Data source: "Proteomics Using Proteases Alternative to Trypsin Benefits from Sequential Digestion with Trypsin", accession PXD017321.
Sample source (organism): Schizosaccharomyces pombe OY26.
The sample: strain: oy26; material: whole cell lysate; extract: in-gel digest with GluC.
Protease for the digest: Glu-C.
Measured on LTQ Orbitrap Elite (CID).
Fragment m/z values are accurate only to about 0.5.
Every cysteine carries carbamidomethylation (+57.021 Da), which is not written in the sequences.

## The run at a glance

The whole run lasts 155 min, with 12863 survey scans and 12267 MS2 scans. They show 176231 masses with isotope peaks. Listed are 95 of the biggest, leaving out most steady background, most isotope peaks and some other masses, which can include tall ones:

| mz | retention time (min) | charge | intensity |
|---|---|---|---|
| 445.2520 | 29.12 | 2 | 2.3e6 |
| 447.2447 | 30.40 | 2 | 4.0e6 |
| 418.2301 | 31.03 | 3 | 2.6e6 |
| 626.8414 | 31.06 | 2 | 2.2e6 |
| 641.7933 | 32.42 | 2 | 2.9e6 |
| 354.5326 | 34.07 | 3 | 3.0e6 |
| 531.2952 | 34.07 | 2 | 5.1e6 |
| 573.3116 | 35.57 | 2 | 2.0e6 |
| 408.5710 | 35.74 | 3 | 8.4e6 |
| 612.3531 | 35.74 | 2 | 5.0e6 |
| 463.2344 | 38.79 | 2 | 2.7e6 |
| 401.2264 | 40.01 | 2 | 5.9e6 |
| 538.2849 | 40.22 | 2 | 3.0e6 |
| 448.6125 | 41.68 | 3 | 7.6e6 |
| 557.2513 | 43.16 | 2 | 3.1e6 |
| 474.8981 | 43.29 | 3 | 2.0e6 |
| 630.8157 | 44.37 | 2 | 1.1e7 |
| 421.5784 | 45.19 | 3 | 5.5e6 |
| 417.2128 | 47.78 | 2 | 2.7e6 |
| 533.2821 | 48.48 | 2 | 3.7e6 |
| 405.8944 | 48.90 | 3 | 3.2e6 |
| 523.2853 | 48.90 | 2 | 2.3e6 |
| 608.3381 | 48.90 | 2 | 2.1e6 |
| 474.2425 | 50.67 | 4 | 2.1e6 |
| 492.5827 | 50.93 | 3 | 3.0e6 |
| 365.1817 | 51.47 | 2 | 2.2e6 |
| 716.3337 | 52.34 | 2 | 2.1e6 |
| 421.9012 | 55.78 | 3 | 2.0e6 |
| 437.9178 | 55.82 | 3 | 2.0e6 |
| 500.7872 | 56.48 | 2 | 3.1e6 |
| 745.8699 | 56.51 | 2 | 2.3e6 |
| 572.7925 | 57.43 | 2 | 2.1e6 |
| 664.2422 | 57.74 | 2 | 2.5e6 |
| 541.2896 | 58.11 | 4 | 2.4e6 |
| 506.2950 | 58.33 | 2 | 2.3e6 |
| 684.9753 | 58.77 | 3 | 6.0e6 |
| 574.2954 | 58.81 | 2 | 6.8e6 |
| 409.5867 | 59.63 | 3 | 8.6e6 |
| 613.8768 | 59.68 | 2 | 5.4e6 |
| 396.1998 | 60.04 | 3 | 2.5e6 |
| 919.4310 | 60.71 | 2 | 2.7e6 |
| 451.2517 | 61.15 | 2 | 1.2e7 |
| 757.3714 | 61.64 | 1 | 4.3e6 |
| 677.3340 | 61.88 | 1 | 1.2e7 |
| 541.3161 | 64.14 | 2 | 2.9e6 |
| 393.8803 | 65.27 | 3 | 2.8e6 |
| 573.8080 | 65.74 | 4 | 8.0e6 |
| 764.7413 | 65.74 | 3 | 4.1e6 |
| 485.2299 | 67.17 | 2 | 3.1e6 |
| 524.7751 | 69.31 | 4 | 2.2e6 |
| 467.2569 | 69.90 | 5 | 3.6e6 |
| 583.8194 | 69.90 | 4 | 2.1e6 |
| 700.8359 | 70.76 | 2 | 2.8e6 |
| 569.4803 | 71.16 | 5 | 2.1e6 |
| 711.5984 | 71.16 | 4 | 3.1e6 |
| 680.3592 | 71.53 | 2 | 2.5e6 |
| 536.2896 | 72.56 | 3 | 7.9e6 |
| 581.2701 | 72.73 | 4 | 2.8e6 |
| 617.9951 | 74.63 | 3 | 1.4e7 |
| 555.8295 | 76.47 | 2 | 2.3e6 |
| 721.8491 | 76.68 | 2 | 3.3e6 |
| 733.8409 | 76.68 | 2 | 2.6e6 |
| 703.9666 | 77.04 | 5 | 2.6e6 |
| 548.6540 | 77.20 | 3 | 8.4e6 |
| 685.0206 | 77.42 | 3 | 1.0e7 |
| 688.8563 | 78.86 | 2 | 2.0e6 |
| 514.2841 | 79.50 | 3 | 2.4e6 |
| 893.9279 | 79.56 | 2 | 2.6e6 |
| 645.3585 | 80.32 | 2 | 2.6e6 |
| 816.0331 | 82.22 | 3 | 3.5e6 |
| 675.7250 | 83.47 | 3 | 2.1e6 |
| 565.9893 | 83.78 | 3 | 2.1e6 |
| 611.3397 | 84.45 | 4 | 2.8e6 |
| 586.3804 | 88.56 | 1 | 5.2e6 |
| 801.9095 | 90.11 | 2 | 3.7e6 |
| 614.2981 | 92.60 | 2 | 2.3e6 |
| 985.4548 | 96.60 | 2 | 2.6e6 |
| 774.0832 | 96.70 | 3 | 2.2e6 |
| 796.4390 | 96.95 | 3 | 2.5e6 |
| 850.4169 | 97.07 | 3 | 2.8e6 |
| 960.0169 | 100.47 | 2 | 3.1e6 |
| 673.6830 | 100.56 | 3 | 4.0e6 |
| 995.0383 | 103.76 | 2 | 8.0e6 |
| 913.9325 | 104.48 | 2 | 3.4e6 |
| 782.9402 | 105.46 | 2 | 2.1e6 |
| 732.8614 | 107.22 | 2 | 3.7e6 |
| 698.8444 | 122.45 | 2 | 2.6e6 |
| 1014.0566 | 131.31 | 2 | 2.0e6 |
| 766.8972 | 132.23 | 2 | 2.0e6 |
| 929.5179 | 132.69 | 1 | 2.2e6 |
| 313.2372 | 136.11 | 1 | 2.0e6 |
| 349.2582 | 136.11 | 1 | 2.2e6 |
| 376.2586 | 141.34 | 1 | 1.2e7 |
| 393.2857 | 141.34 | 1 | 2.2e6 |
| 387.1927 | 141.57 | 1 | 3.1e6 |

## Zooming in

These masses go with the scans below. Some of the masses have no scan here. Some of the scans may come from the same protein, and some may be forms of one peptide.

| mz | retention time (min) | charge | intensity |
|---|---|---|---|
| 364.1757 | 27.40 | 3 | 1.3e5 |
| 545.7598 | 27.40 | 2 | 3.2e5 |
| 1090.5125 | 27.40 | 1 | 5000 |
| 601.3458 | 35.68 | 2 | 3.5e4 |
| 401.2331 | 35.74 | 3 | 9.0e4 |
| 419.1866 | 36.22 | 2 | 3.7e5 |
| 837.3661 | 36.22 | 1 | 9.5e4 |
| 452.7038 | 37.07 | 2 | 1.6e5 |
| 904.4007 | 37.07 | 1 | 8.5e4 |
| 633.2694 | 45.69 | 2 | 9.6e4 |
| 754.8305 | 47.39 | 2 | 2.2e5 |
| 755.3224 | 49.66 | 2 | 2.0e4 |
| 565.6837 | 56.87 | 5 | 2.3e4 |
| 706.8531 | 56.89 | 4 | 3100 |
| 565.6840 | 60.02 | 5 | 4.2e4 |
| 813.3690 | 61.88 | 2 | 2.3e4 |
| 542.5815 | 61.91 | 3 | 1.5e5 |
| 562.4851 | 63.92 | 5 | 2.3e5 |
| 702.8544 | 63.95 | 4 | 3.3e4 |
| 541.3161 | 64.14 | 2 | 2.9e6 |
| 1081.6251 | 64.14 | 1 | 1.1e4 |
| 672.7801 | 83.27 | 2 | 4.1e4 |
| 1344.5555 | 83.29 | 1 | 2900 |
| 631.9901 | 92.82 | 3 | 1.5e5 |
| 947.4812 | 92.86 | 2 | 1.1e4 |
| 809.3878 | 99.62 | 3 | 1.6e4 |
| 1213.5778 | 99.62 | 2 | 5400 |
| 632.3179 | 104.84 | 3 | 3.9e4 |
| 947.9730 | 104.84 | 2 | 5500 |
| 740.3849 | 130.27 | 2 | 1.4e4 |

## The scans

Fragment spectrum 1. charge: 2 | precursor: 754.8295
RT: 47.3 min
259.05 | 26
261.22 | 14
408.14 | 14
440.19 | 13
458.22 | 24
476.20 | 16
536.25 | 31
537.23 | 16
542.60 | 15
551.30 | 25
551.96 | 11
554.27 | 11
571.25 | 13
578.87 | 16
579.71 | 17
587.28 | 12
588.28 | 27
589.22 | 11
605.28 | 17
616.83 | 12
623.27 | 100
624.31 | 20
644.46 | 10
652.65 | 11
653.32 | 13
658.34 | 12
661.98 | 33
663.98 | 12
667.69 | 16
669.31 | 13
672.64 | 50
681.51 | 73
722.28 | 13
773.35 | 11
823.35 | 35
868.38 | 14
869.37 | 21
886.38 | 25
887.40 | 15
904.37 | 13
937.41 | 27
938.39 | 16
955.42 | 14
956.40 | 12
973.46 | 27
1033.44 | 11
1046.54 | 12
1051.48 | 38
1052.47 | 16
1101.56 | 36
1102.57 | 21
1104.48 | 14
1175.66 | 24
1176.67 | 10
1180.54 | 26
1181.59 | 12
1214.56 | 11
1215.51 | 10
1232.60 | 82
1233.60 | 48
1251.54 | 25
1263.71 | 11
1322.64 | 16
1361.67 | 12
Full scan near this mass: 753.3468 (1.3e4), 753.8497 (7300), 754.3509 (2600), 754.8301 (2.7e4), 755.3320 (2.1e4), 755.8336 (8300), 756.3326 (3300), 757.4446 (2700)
Best hit: SVAAENNAESKMEE
Match confidence: firm, 99%
Assignments: 408.14 = y3 | 440.19 = b5-H2O | 458.22 = b5 | 536.25 = y4 | 554.27 = b6-H2O | 605.28 = y5-H2O | 623.27 = y5 | 624.31 = y5 M+1 | 658.34 = a7 | 661.98 = y12++ | 669.31 = b7-NH3 | 681.51 = b13++ | 823.35 = y7 | 868.38 = b9-H2O | 869.37 = b9-NH3 | 886.38 = b9 | 887.40 = b9 M+1 | 937.41 = y8 | 938.39 = y8 M+1 | 955.42 = b10-H2O | 973.46 = b10 | 1033.44 = y9-H2O | 1051.48 = y9 | 1052.47 = y9 M+1 | 1101.56 = b11 | 1102.57 = b11 M+1 | 1180.54 = y10 | 1181.59 = y10 M+1 | 1214.56 = b12-H2O | 1232.60 = b12 | 1233.60 = b12 M+1 | 1251.54 = y11 | 1322.64 = y12 | 1361.67 = b13

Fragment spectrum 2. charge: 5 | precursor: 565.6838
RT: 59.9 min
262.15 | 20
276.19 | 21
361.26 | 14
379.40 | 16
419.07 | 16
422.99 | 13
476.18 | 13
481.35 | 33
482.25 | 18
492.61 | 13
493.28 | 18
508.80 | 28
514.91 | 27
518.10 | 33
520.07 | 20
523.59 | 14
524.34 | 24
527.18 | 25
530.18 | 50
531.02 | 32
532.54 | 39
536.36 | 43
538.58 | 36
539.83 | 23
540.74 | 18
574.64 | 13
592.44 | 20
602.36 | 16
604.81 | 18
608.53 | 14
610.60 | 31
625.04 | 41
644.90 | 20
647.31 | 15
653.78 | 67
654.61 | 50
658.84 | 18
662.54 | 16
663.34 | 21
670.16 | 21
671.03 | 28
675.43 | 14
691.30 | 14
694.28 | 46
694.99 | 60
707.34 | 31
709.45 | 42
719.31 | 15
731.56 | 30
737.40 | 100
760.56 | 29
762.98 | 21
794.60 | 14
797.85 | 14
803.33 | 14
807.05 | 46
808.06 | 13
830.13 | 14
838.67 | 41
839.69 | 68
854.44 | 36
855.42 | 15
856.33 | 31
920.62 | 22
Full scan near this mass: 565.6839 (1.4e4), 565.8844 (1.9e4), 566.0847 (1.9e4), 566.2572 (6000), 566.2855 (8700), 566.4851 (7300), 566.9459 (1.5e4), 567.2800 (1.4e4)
Best hit: RIM(+15.99)KAQALRDTSMSAYMSSRKTFE
Match confidence: fair, 80%
Could also be: RIMKAQALRDTSM(+15.99)SAYMSSRKTFE (speculative, 5%)
Assignments (first sequence): 524.34 = y4 | 663.34 = y5-NH3 | 719.31 = y12++ | 737.40 = y19+++ | 762.98 = y13++ | 854.44 = y7 | 855.42 = y7 M+1 | 920.62 = b16++

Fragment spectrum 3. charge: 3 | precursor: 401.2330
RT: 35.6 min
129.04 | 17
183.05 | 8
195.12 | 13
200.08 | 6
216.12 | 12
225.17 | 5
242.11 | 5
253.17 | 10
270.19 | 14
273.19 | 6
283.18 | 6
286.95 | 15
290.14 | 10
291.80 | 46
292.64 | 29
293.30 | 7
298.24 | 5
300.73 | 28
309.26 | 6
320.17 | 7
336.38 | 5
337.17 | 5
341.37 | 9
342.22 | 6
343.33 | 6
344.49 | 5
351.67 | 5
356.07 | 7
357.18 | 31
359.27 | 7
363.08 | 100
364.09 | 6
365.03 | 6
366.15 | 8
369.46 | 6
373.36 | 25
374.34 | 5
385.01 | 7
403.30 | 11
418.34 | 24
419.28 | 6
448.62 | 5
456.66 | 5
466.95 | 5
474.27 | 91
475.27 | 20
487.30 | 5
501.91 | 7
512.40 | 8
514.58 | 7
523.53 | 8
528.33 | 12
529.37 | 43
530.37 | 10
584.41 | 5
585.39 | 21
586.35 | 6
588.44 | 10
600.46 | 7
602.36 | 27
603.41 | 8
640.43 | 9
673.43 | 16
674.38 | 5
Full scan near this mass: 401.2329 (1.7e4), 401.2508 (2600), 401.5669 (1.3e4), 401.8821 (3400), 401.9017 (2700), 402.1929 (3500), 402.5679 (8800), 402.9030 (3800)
Best hit: RIMKAQALRD
Match confidence: firm, 99%
Assignments: 253.17 = b2-NH3 | 270.19 = b2 | 273.19 = y2-NH3 | 290.14 = y2 | 291.80 = b5-H2O++ | 300.73 = b5++ | 357.18 = b9+++ | 373.36 = a3 | 403.30 = y3 | 466.95 = y8++ | 474.27 = y4 | 475.27 = y4 M+1 | 523.53 = y9++ | 529.37 = b4 | 530.37 = b4 M+1 | 600.46 = b5 | 602.36 = y5 | 603.41 = y5 M+1 | 673.43 = y6 | 674.38 = y6 M+1

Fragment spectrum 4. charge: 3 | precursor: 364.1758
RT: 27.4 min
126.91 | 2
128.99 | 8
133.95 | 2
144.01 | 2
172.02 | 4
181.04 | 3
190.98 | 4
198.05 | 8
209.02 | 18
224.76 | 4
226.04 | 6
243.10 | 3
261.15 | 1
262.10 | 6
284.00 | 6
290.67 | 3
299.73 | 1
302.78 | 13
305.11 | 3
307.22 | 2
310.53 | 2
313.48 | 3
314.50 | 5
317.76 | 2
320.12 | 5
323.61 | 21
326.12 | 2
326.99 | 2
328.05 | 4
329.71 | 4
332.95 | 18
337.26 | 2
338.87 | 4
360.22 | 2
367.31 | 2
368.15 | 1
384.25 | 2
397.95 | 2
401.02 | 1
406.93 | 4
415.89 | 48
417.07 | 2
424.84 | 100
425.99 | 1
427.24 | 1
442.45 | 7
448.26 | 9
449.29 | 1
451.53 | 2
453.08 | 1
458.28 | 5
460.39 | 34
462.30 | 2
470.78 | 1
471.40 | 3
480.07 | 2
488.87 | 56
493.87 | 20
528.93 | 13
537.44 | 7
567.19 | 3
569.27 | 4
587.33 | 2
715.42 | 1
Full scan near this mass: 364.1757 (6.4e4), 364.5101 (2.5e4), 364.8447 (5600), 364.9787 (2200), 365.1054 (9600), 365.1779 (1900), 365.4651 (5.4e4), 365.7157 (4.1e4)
Best hit: NGAEDRSVKD
Match confidence: firm, 99%
Assignments: 133.95 = y1 | 172.02 = b2 | 226.04 = b3-NH3 | 243.10 = b3 | 262.10 = y2 | 302.78 = y5++ | 360.22 = y6++ | 424.84 = y7++ | 448.26 = y4 | 449.29 = y4 M+1 | 460.39 = y8++ | 488.87 = y9++

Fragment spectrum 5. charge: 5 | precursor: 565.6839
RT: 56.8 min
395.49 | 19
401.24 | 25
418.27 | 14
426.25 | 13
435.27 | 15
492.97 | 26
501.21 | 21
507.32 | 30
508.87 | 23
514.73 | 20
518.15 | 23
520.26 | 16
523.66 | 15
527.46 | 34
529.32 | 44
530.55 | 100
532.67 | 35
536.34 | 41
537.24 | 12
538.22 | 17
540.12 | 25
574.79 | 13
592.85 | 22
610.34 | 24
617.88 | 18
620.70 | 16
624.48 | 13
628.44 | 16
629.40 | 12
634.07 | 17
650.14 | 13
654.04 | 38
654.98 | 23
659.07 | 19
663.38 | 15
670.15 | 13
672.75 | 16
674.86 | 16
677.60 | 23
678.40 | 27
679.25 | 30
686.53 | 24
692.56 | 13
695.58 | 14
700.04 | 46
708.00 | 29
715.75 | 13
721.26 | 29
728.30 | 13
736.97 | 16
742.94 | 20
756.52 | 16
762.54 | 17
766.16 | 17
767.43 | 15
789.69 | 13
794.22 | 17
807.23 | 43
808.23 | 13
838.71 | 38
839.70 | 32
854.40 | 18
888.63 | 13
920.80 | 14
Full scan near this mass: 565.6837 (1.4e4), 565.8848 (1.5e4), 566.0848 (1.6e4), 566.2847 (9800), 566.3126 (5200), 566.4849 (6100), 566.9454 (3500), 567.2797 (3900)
Best hit: RIMKAQALRDTSM(+15.99)SAYMSSRKTFE
Match confidence: good, 95%
Assignments: 401.24 = b3 | 529.32 = b4 | 536.34 = b14+++ | 654.04 = y11++ | 686.53 = b12++ | 700.04 = y18+++ | 728.30 = b6 | 767.43 = y6 | 854.40 = y7

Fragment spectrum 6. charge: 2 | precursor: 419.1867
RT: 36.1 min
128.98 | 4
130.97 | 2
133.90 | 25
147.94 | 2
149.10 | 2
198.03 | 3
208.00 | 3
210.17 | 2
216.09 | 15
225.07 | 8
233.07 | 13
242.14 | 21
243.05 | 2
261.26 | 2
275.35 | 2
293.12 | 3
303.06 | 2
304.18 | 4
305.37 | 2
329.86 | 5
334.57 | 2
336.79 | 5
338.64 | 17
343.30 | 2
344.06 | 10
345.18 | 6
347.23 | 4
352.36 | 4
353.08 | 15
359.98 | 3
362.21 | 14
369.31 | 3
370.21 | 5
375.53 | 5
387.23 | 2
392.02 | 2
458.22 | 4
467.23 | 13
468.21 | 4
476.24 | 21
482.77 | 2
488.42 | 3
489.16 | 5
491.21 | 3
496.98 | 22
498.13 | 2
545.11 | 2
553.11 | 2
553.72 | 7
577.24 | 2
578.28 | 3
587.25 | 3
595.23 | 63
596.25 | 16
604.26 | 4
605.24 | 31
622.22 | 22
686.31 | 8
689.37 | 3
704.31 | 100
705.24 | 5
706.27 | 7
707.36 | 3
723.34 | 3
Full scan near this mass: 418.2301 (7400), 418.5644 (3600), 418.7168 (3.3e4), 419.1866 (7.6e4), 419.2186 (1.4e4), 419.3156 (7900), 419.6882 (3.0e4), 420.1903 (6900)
Best hit: SKMEEVD
Match confidence: firm, 99%
Assignments: 133.90 = y1 | 198.03 = b2-H2O | 216.09 = b2 | 233.07 = y2 | 347.23 = b3 | 362.21 = y3 | 458.22 = b4-H2O | 476.24 = b4 | 491.21 = y4 | 587.25 = b5-H2O | 604.26 = y5-H2O | 605.24 = b5 | 622.22 = y5 | 686.31 = b6-H2O | 704.31 = b6 | 705.24 = b6 M+1

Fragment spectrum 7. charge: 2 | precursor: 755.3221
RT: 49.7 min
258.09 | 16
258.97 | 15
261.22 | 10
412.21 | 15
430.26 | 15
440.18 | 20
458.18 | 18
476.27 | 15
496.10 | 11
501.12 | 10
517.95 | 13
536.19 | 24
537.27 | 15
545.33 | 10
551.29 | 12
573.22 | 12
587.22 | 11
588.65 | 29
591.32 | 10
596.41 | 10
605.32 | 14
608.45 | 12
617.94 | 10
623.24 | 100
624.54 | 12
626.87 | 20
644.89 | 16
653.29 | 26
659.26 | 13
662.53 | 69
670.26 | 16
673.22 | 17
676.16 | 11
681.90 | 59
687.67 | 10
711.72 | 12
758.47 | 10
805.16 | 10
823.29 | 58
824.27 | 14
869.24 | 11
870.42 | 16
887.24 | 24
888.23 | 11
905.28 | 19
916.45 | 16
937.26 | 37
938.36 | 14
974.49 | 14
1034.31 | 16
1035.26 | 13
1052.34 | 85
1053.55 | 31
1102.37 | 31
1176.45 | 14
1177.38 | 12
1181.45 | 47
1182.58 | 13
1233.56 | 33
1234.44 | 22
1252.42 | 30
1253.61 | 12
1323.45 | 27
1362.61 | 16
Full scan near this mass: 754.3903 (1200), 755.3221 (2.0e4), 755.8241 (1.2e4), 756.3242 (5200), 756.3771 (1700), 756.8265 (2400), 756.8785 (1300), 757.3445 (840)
Relative to scan 1, the neutral mass is about 0.99 Da heavier. Recurring here: scan 1's b5, b13++, y4, y5, y7 and y8.
Best hit: SVAAEN(+0.98)NAESKMEE
Match confidence: fair, 75%
Could also be: SVAAENN(+0.98)AESKMEE (speculative, 25%)
Assignments (first sequence): 258.09 = b3 | 412.21 = y7++ | 430.26 = a5 | 440.18 = b5-H2O | 458.18 = b5 | 536.19 = y4 | 573.22 = b6 | 591.32 = y10++ | 623.24 = y5 | 626.87 = y11++ | 659.26 = a7 | 662.53 = y12++ | 670.26 = b7-NH3 | 681.90 = b13++ | 711.72 = y13++ | 823.29 = y7 | 824.27 = y7 M+1 | 869.24 = b9-H2O | 887.24 = b9 | 888.23 = b9 M+1 | 937.26 = y8 | 938.36 = y8 M+1 | 974.49 = b10 | 1034.31 = y9-H2O | 1035.26 = y9-H2O M+1 | 1052.34 = y9 | 1102.37 = b11 | 1181.45 = y10 | 1182.58 = y10 M+1 | 1233.56 = b12 | 1252.42 = y11 | 1253.61 = y11 M+1 | 1323.45 = y12 | 1362.61 = b13

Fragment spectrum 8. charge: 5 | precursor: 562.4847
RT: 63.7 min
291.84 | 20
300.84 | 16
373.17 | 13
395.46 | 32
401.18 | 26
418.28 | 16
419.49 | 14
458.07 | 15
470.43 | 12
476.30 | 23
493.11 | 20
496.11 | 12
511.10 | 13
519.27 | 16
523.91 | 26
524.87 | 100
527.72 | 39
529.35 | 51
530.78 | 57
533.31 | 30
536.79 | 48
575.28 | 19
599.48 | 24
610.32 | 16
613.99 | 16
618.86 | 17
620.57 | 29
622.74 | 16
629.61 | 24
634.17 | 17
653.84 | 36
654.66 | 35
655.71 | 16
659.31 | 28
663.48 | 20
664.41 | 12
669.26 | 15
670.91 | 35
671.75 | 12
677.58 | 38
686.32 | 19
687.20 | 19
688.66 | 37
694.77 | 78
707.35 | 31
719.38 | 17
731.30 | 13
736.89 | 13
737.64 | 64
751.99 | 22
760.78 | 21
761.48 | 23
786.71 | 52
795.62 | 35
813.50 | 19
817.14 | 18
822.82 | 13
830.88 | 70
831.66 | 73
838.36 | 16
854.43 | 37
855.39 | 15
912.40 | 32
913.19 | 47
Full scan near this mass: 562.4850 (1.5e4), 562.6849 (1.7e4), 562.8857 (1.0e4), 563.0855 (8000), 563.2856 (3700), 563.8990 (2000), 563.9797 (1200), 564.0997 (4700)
Compared with scan 5, the neutral mass is about 16.00 Da lighter. Shared peaks include scan 5's b3, b4, b12++ and y7. Shifted by that mass, divided by the ion's charge: scan 5's b14+++ to 530.78.
Best hit: RIMKAQALRDTSMSAYMSSRKTFE
Match confidence: firm, 99%
Assignments: 300.84 = b5++ | 373.17 = a3 | 401.18 = b3 | 529.35 = b4 | 530.78 = b14+++ | 670.91 = y17+++ | 686.32 = b12++ | 719.38 = y12++ | 751.99 = b13++ | 795.62 = b14++ | 813.50 = y14++ | 830.88 = b15++ | 854.43 = y7 | 855.39 = y7 M+1 | 912.40 = b16++ or b8

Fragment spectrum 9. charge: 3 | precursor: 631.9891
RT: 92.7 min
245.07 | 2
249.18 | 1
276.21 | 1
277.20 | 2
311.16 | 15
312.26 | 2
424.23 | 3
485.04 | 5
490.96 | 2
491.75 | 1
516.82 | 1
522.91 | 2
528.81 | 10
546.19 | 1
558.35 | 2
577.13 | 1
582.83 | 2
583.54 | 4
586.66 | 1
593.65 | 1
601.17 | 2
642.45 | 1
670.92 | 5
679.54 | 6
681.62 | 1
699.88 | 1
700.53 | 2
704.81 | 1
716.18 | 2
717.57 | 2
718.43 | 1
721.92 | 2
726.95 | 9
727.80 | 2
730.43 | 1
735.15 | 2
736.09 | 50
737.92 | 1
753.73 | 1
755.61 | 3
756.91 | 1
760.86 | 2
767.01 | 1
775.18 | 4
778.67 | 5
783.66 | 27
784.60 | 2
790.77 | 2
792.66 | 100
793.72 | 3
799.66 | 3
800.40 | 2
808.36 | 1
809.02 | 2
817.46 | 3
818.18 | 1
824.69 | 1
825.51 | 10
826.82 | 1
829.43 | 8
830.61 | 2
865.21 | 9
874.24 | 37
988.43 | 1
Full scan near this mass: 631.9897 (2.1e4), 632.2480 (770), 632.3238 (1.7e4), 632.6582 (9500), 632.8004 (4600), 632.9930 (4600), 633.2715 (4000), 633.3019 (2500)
Best hit: NGAEDRSVKDLATILYE
Match confidence: firm, 99%
Assignments: 311.16 = y2 | 424.23 = y3 | 528.81 = b15+++ | 582.83 = y10++ | 679.54 = b13++ | 726.95 = b14-H2O++ | 736.09 = b14++ | 783.66 = b15-H2O++ | 792.66 = b15++ | 817.46 = y14-H2O++ | 829.43 = b8 | 830.61 = b8 M+1 | 865.21 = b16-H2O++ | 874.24 = b16++

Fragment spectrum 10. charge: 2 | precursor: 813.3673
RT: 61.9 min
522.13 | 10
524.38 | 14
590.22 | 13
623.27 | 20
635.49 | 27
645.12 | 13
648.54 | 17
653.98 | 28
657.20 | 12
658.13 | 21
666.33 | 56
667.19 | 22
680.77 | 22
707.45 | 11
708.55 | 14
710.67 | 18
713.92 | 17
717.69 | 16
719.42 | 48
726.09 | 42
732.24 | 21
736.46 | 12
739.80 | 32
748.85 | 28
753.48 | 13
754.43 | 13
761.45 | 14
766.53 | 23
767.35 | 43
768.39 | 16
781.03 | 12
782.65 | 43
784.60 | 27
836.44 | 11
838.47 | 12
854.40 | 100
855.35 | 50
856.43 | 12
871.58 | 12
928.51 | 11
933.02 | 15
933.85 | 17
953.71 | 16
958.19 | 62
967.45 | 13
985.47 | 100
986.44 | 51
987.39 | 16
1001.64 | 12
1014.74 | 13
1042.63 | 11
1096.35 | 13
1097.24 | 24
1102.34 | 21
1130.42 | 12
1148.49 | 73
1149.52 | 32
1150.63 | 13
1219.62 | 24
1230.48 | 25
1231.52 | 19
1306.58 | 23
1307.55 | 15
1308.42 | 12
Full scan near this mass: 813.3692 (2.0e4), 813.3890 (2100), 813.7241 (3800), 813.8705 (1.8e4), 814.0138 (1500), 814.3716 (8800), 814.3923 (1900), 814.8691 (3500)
Against scan 5, this peptide measures about 1198.66 Da lighter. The peaks in common include that scan's y6, y7 and y11++.
Best hit: TSMSAYMSSRKTFE
Match confidence: firm, 99%
Assignments: 524.38 = y4 | 623.27 = b6-H2O | 653.98 = y11++ | 666.33 = b12++ | 719.42 = y12++ | 739.80 = b13++ | 767.35 = y6 | 768.39 = y6 M+1 | 836.44 = y7-H2O | 854.40 = y7 | 855.35 = y7 M+1 | 967.45 = y8-H2O | 985.47 = y8 | 986.44 = y8 M+1 | 1102.34 = b10 | 1148.49 = y9 | 1149.52 = y9 M+1 | 1219.62 = y10 | 1230.48 = b11 | 1231.52 = b11 M+1 | 1306.58 = y11 | 1307.55 = y11 M+1

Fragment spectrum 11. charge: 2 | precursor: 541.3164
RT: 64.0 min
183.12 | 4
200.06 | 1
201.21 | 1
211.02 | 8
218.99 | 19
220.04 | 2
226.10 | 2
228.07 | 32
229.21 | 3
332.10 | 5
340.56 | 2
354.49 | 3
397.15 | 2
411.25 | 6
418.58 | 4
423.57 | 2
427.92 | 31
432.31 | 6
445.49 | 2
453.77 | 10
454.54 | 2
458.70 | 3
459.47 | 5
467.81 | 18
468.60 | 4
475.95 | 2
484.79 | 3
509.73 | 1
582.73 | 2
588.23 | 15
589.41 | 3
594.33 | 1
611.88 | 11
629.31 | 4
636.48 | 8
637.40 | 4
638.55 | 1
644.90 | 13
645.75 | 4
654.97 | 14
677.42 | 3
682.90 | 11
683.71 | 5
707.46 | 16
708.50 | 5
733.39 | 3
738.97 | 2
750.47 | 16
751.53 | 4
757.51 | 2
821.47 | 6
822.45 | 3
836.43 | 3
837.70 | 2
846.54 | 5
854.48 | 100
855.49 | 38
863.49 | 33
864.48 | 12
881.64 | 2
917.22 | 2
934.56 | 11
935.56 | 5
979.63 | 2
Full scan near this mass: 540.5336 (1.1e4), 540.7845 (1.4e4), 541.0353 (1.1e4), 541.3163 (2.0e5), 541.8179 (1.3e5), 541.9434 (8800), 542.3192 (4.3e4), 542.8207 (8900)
Best hit: INPKSPIIAE
Match confidence: firm, 99%
Assignments: 211.02 = b2-NH3 | 218.99 = y2 | 228.07 = b2 | 332.10 = y3 | 427.92 = y8++ | 467.81 = b9++ | 484.79 = y9++ | 629.31 = y6 | 733.39 = b7-NH3 | 750.47 = b7 | 751.53 = b7 M+1 | 757.51 = y7 | 836.43 = y8-H2O | 846.54 = b8-NH3 | 854.48 = y8 | 855.49 = y8 M+1 | 863.49 = b8 | 864.48 = b8 M+1 | 934.56 = b9 | 935.56 = b9 M+1

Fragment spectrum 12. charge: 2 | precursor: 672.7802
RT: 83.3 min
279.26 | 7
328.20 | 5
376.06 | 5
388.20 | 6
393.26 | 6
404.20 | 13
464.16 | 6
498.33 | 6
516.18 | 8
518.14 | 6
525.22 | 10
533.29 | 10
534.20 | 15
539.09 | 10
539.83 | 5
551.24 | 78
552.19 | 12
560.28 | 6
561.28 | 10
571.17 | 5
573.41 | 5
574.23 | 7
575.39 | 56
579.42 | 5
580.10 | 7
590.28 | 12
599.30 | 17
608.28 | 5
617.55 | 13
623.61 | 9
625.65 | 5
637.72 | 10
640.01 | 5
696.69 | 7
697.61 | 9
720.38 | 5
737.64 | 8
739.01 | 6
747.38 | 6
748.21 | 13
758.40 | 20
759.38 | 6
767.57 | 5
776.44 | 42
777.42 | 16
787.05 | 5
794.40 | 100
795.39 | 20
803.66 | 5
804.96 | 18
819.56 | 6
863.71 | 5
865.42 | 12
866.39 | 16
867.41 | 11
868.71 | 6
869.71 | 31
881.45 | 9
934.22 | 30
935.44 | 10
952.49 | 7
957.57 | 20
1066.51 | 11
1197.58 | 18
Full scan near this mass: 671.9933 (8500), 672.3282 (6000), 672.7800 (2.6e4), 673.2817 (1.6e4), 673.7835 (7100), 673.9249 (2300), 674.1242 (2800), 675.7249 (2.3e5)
Best hit: TTGQYGWSANME
Match confidence: firm, 99%
Assignments: 279.26 = y2 | 376.06 = y3-NH3 | 388.20 = b4 | 393.26 = y3 | 464.16 = y4 | 533.29 = b5-H2O or y5-H2O | 534.20 = y5-NH3 or b5-NH3 | 551.24 = y5 | 552.19 = y5 M+1 | 590.28 = b6-H2O | 608.28 = b6 | 720.38 = y6-NH3 | 776.44 = b7-H2O | 794.40 = y7 | 795.39 = y7 M+1 | 881.45 = b8 | 952.49 = b9 | 957.57 = y8 | 1066.51 = b10 | 1197.58 = b11

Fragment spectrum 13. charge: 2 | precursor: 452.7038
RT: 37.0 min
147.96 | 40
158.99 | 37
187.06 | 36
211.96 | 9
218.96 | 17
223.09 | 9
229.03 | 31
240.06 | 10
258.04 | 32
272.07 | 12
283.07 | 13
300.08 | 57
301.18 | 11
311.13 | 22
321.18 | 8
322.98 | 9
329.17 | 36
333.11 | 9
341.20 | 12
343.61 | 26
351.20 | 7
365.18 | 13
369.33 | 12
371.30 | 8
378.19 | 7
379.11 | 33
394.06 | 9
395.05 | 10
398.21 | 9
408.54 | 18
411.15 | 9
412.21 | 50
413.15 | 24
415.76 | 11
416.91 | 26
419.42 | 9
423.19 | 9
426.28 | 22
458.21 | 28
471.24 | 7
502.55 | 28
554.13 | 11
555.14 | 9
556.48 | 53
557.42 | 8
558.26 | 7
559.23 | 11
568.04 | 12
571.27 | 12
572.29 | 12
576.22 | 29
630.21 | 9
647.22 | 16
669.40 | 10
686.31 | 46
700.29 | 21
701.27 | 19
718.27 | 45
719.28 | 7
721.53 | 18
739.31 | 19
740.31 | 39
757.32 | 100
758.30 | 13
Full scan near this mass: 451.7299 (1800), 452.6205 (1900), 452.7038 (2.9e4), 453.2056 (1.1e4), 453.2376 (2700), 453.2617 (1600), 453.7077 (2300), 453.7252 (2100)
Compared with scan 1, this peptide measures about 604.25 Da lighter. Shared peaks include scan 1's b5. Moved by the same mass: that scan's b13 to 757.32 (b8 here), y7 to 218.96 (y2 here), y8 to 333.11 (y3 here), y10 to 576.22 (y5 here), y11 to 647.22 (y6 here).
Best hit: SVAAENNAE
Match confidence: firm, 99%
Assignments: 147.96 = y1 | 158.99 = a2 | 187.06 = b2 | 218.96 = y2 | 240.06 = b3-H2O | 258.04 = b3 | 311.13 = b4-H2O | 329.17 = b4 | 333.11 = y3 | 458.21 = b5 | 576.22 = y5 | 630.21 = y6-NH3 | 647.22 = y6 | 686.31 = b7 | 700.29 = y7-H2O | 718.27 = y7 | 719.28 = y7 M+1 | 739.31 = b8-H2O | 740.31 = b8-NH3 | 757.32 = b8 | 758.30 = b8 M+1

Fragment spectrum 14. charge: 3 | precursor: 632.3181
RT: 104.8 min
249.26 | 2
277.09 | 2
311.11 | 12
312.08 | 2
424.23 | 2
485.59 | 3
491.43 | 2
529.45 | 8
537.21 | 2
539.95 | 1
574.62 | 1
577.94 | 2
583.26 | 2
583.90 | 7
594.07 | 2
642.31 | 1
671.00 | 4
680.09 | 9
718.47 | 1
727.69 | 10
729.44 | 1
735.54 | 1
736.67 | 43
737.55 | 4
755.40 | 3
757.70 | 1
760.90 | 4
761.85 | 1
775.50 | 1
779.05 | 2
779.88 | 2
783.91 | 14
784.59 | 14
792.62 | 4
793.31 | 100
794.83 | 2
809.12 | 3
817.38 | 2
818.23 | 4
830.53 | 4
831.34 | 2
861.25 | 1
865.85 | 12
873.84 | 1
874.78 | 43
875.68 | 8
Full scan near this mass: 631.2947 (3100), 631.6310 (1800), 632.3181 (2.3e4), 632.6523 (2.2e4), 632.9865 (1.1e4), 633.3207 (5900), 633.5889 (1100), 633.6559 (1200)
Best hit: N(+0.98)GAEDRSVKDLATILYE
Match confidence: good, 95%
Assignments: 311.11 = y2 | 424.23 = y3 | 671.00 = b13-H2O++ | 680.09 = b13++ | 727.69 = b14-H2O++ | 736.67 = b14++ | 783.91 = b15-H2O++ | 793.31 = b15++ | 830.53 = b8 | 831.34 = b8 M+1 | 865.85 = b16-H2O++ or b16-NH3++ | 874.78 = b16++

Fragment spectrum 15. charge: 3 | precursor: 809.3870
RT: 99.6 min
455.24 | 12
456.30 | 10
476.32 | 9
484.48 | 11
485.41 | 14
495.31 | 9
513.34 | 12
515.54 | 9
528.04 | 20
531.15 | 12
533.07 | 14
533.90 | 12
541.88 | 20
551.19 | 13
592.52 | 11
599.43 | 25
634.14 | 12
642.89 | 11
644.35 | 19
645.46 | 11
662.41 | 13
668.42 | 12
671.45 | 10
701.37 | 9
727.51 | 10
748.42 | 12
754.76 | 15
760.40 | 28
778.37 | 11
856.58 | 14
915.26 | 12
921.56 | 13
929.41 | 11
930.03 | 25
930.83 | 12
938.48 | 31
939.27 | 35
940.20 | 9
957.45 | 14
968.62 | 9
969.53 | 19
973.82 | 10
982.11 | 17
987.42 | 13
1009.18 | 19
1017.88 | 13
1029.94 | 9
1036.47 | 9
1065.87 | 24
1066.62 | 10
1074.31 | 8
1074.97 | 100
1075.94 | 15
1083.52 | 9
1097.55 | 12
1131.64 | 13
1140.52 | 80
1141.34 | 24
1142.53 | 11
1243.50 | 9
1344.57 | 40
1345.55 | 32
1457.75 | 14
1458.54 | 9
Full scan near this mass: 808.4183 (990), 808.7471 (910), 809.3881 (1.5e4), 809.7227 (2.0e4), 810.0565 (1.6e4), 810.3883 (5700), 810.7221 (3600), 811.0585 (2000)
Best hit: NKIVGSPCLLTTGQYGWSANME
Match confidence: firm, 99%
Assignments: 455.24 = b4 | 485.41 = b9++ | 495.31 = b5-NH3 | 541.88 = b10++ | 551.19 = y5 | 592.52 = b11++ | 599.43 = b6 | 634.14 = b12-H2O++ | 642.89 = b12++ | 671.45 = b13++ | 856.58 = b8 | 938.48 = b17++ | 957.45 = y8 | 969.53 = b9 | 982.11 = b18++ | 1017.88 = b19++ | 1074.97 = b20++ | 1140.52 = b21++ | 1243.50 = y11 | 1344.57 = y12 | 1345.55 = y12 M+1 | 1457.75 = y13

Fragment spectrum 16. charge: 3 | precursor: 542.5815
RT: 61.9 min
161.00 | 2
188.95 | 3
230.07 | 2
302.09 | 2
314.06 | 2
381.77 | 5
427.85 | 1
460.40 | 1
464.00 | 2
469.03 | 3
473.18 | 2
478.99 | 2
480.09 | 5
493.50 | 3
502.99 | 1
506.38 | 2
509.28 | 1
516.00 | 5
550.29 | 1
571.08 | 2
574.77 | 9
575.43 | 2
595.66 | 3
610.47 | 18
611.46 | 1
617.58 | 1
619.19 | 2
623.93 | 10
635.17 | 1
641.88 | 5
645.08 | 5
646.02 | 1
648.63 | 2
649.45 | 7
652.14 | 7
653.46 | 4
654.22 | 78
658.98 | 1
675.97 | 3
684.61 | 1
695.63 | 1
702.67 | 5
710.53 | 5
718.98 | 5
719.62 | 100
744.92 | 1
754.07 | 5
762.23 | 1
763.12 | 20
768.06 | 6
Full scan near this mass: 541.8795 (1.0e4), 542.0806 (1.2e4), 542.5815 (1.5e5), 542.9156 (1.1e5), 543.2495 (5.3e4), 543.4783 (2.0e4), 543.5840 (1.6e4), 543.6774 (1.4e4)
Best hit: TSMSAYMSSRKTFE
Match confidence: firm, 99%
Assignments: 188.95 = b2 | 506.38 = y4-H2O | 574.77 = y9++ | 610.47 = y10++ | 654.22 = y11++ | 719.62 = y12++ | 763.12 = y13++

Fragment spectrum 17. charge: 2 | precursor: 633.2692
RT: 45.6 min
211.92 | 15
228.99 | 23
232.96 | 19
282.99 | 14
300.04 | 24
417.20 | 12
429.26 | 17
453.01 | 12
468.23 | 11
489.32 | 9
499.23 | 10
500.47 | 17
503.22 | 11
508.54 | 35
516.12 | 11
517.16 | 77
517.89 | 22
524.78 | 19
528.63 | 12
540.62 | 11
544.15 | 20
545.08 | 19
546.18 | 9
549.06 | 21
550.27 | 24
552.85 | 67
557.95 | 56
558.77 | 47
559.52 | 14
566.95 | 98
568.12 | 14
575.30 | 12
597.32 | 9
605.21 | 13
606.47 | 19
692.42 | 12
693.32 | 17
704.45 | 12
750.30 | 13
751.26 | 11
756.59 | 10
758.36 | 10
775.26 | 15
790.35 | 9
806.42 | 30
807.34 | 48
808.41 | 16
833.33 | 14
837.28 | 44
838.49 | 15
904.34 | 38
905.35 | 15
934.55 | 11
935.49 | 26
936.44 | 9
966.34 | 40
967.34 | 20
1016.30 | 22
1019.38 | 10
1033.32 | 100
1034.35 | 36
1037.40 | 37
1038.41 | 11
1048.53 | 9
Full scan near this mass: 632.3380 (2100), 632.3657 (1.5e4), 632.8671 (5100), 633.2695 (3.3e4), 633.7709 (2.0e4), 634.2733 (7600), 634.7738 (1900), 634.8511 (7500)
Against scan 6, the neutral mass is about 428.16 Da heavier. The peaks in common include scan 6's y2. Shifted by that mass: that scan's b3 to 775.26 (b7 here), b4 to 904.34 (b8 here), b5 to 1033.32 (b9 here).
Best hit: NNAESKMEEVD
Match confidence: firm, 99%
Assignments: 211.92 = b2-NH3 | 228.99 = b2 | 232.96 = y2 | 282.99 = b3-NH3 | 300.04 = b3 | 516.12 = b5 | 517.16 = b9++ | 750.30 = y6 | 775.26 = b7 | 837.28 = y7 | 904.34 = b8 | 905.35 = b8 M+1 | 966.34 = y8 | 967.34 = y8 M+1 | 1016.30 = b9-NH3 | 1019.38 = y9-H2O | 1033.32 = b9 | 1034.35 = b9 M+1 | 1037.40 = y9 | 1038.41 = y9 M+1

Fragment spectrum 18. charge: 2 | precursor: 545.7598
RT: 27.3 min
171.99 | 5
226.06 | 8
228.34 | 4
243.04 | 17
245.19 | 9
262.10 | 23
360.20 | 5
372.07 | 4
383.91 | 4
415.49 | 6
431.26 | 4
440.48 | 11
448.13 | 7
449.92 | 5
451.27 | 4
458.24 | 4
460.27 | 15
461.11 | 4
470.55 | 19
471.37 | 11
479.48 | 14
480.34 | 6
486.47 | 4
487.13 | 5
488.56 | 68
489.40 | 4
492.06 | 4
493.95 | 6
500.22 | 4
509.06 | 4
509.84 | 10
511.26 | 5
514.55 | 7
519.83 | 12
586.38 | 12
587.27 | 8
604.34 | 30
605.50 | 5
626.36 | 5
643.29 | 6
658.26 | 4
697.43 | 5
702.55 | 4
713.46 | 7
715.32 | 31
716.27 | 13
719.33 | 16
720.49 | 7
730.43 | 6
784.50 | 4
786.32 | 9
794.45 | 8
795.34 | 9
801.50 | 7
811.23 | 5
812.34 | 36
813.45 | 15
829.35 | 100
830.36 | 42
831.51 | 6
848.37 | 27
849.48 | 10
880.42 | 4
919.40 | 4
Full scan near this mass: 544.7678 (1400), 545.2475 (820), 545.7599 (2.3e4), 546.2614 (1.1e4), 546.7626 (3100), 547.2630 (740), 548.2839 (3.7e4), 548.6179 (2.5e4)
The same neutral mass as scan 4, at another charge and at about the same time. Shared peaks include scan 4's b2, b3, y2, y4, y6++, y8++ and y9++.
Best hit: NGAEDRSVKD
Match confidence: firm, 99%
Assignments: 171.99 = b2 | 226.06 = b3-NH3 | 243.04 = b3 | 262.10 = y2 | 360.20 = y6++ | 372.07 = b4 | 431.26 = y4-NH3 | 448.13 = y4 | 460.27 = y8++ | 487.13 = b5 | 488.56 = y9++ | 586.38 = y5-H2O | 604.34 = y5 | 605.50 = y5 M+1 | 643.29 = b6 | 719.33 = y6 | 720.49 = y6 M+1 | 812.34 = b8-NH3 | 813.45 = b8-NH3 M+1 | 829.35 = b8 | 830.36 = b8 M+1 | 848.37 = y7 | 849.48 = y7 M+1 | 919.40 = y8

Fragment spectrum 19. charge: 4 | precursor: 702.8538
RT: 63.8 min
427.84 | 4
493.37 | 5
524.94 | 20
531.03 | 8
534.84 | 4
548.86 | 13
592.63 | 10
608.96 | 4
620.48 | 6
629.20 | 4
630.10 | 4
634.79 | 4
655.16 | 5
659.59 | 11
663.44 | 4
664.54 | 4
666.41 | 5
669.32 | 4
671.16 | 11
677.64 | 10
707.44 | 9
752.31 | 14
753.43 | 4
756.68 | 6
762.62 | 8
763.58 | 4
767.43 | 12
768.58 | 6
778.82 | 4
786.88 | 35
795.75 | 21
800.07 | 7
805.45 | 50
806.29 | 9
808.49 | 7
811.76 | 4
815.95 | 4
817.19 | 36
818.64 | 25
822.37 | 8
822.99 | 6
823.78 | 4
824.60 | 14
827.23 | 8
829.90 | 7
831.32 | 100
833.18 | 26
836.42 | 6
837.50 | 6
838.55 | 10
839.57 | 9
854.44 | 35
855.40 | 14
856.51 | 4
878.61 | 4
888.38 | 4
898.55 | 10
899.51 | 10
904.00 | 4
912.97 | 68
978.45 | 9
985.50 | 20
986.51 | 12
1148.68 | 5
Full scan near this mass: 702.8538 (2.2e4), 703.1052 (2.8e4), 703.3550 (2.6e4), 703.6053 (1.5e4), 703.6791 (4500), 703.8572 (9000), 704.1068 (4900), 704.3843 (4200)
Same neutral mass as scan 8, at another charge and at about the same time. Shared peaks include scan 8's b13++, b14++, b15++ and y7.
Best hit: RIMKAQALRDTSMSAYMSSRKTFE
Match confidence: firm, 99%
Assignments: 592.63 = b10++ | 677.64 = b12-H2O++ | 752.31 = b13++ | 762.62 = b20+++ or y13++ | 767.43 = y6 | 768.58 = y6 M+1 | 786.88 = b14-H2O++ or b14-NH3++ | 795.75 = b14++ | 805.45 = b21+++ | 831.32 = b15++ | 836.42 = y7-H2O | 854.44 = y7 | 855.40 = y7 M+1 | 978.45 = b17++ | 985.50 = y8 | 986.51 = y8 M+1 | 1148.68 = y9

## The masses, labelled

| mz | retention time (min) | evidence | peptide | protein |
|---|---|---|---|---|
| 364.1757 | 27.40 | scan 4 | NGAEDRSVKD | swo1 |
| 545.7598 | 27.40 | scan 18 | NGAEDRSVKD | swo1 |
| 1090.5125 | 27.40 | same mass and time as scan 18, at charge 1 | NGAEDRSVKD | swo1 |
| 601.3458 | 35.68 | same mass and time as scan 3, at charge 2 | RIMKAQALRD | swo1 |
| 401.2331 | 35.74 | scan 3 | RIMKAQALRD | swo1 |
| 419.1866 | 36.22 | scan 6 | SKMEEVD | swo1 |
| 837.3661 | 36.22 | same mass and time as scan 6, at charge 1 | SKMEEVD | swo1 |
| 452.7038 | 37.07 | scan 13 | SVAAENNAE | swo1 |
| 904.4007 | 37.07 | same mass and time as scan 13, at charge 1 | SVAAENNAE | swo1 |
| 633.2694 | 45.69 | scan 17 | NNAESKMEEVD | swo1 |
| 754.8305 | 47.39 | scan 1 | SVAAENNAESKMEE | swo1 |
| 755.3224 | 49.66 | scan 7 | SVAAEN(+0.98)NAESKMEE (site uncertain) | swo1 |
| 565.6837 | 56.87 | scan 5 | RIMKAQALRDTSM(+15.99)SAYMSSRKTFE | swo1 |
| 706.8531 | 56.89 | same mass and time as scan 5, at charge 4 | RIMKAQALRDTSM(+15.99)SAYMSSRKTFE | swo1 |
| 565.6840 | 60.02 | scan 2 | RIM(+15.99)KAQALRDTSMSAYMSSRKTFE (site uncertain) | swo1 |
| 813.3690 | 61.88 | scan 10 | TSMSAYMSSRKTFE | swo1 |
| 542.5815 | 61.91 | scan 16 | TSMSAYMSSRKTFE | swo1 |
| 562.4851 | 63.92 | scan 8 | RIMKAQALRDTSMSAYMSSRKTFE | swo1 |
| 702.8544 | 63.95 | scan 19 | RIMKAQALRDTSMSAYMSSRKTFE | swo1 |
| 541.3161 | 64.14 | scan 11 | INPKSPIIAE | swo1 |
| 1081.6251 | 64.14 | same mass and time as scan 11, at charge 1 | INPKSPIIAE | swo1 |
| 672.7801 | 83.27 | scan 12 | TTGQYGWSANME | swo1 |
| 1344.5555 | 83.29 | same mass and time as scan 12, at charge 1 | TTGQYGWSANME | swo1 |
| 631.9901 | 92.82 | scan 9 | NGAEDRSVKDLATILYE | swo1 |
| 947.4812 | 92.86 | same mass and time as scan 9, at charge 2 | NGAEDRSVKDLATILYE | swo1 |
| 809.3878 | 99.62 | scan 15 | NKIVGSPCLLTTGQYGWSANME | swo1 |
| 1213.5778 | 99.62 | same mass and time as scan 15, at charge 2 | NKIVGSPCLLTTGQYGWSANME | swo1 |
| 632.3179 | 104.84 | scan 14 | N(+0.98)GAEDRSVKDLATILYE | swo1 |
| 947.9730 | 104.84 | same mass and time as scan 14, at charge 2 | N(+0.98)GAEDRSVKDLATILYE | swo1 |
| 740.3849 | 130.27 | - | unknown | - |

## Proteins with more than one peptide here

- Scans 1, 2, 3, 4, 5, 6, 7, 8, 9, 10, 11, 12, 13, 14, 15, 16, 17, 18 and 19: 12 peptides of Heat shock protein 90 homolog (swo1, P41887). These scans cover residues 565-620, 628-644 and 689-704 of its 704 residues.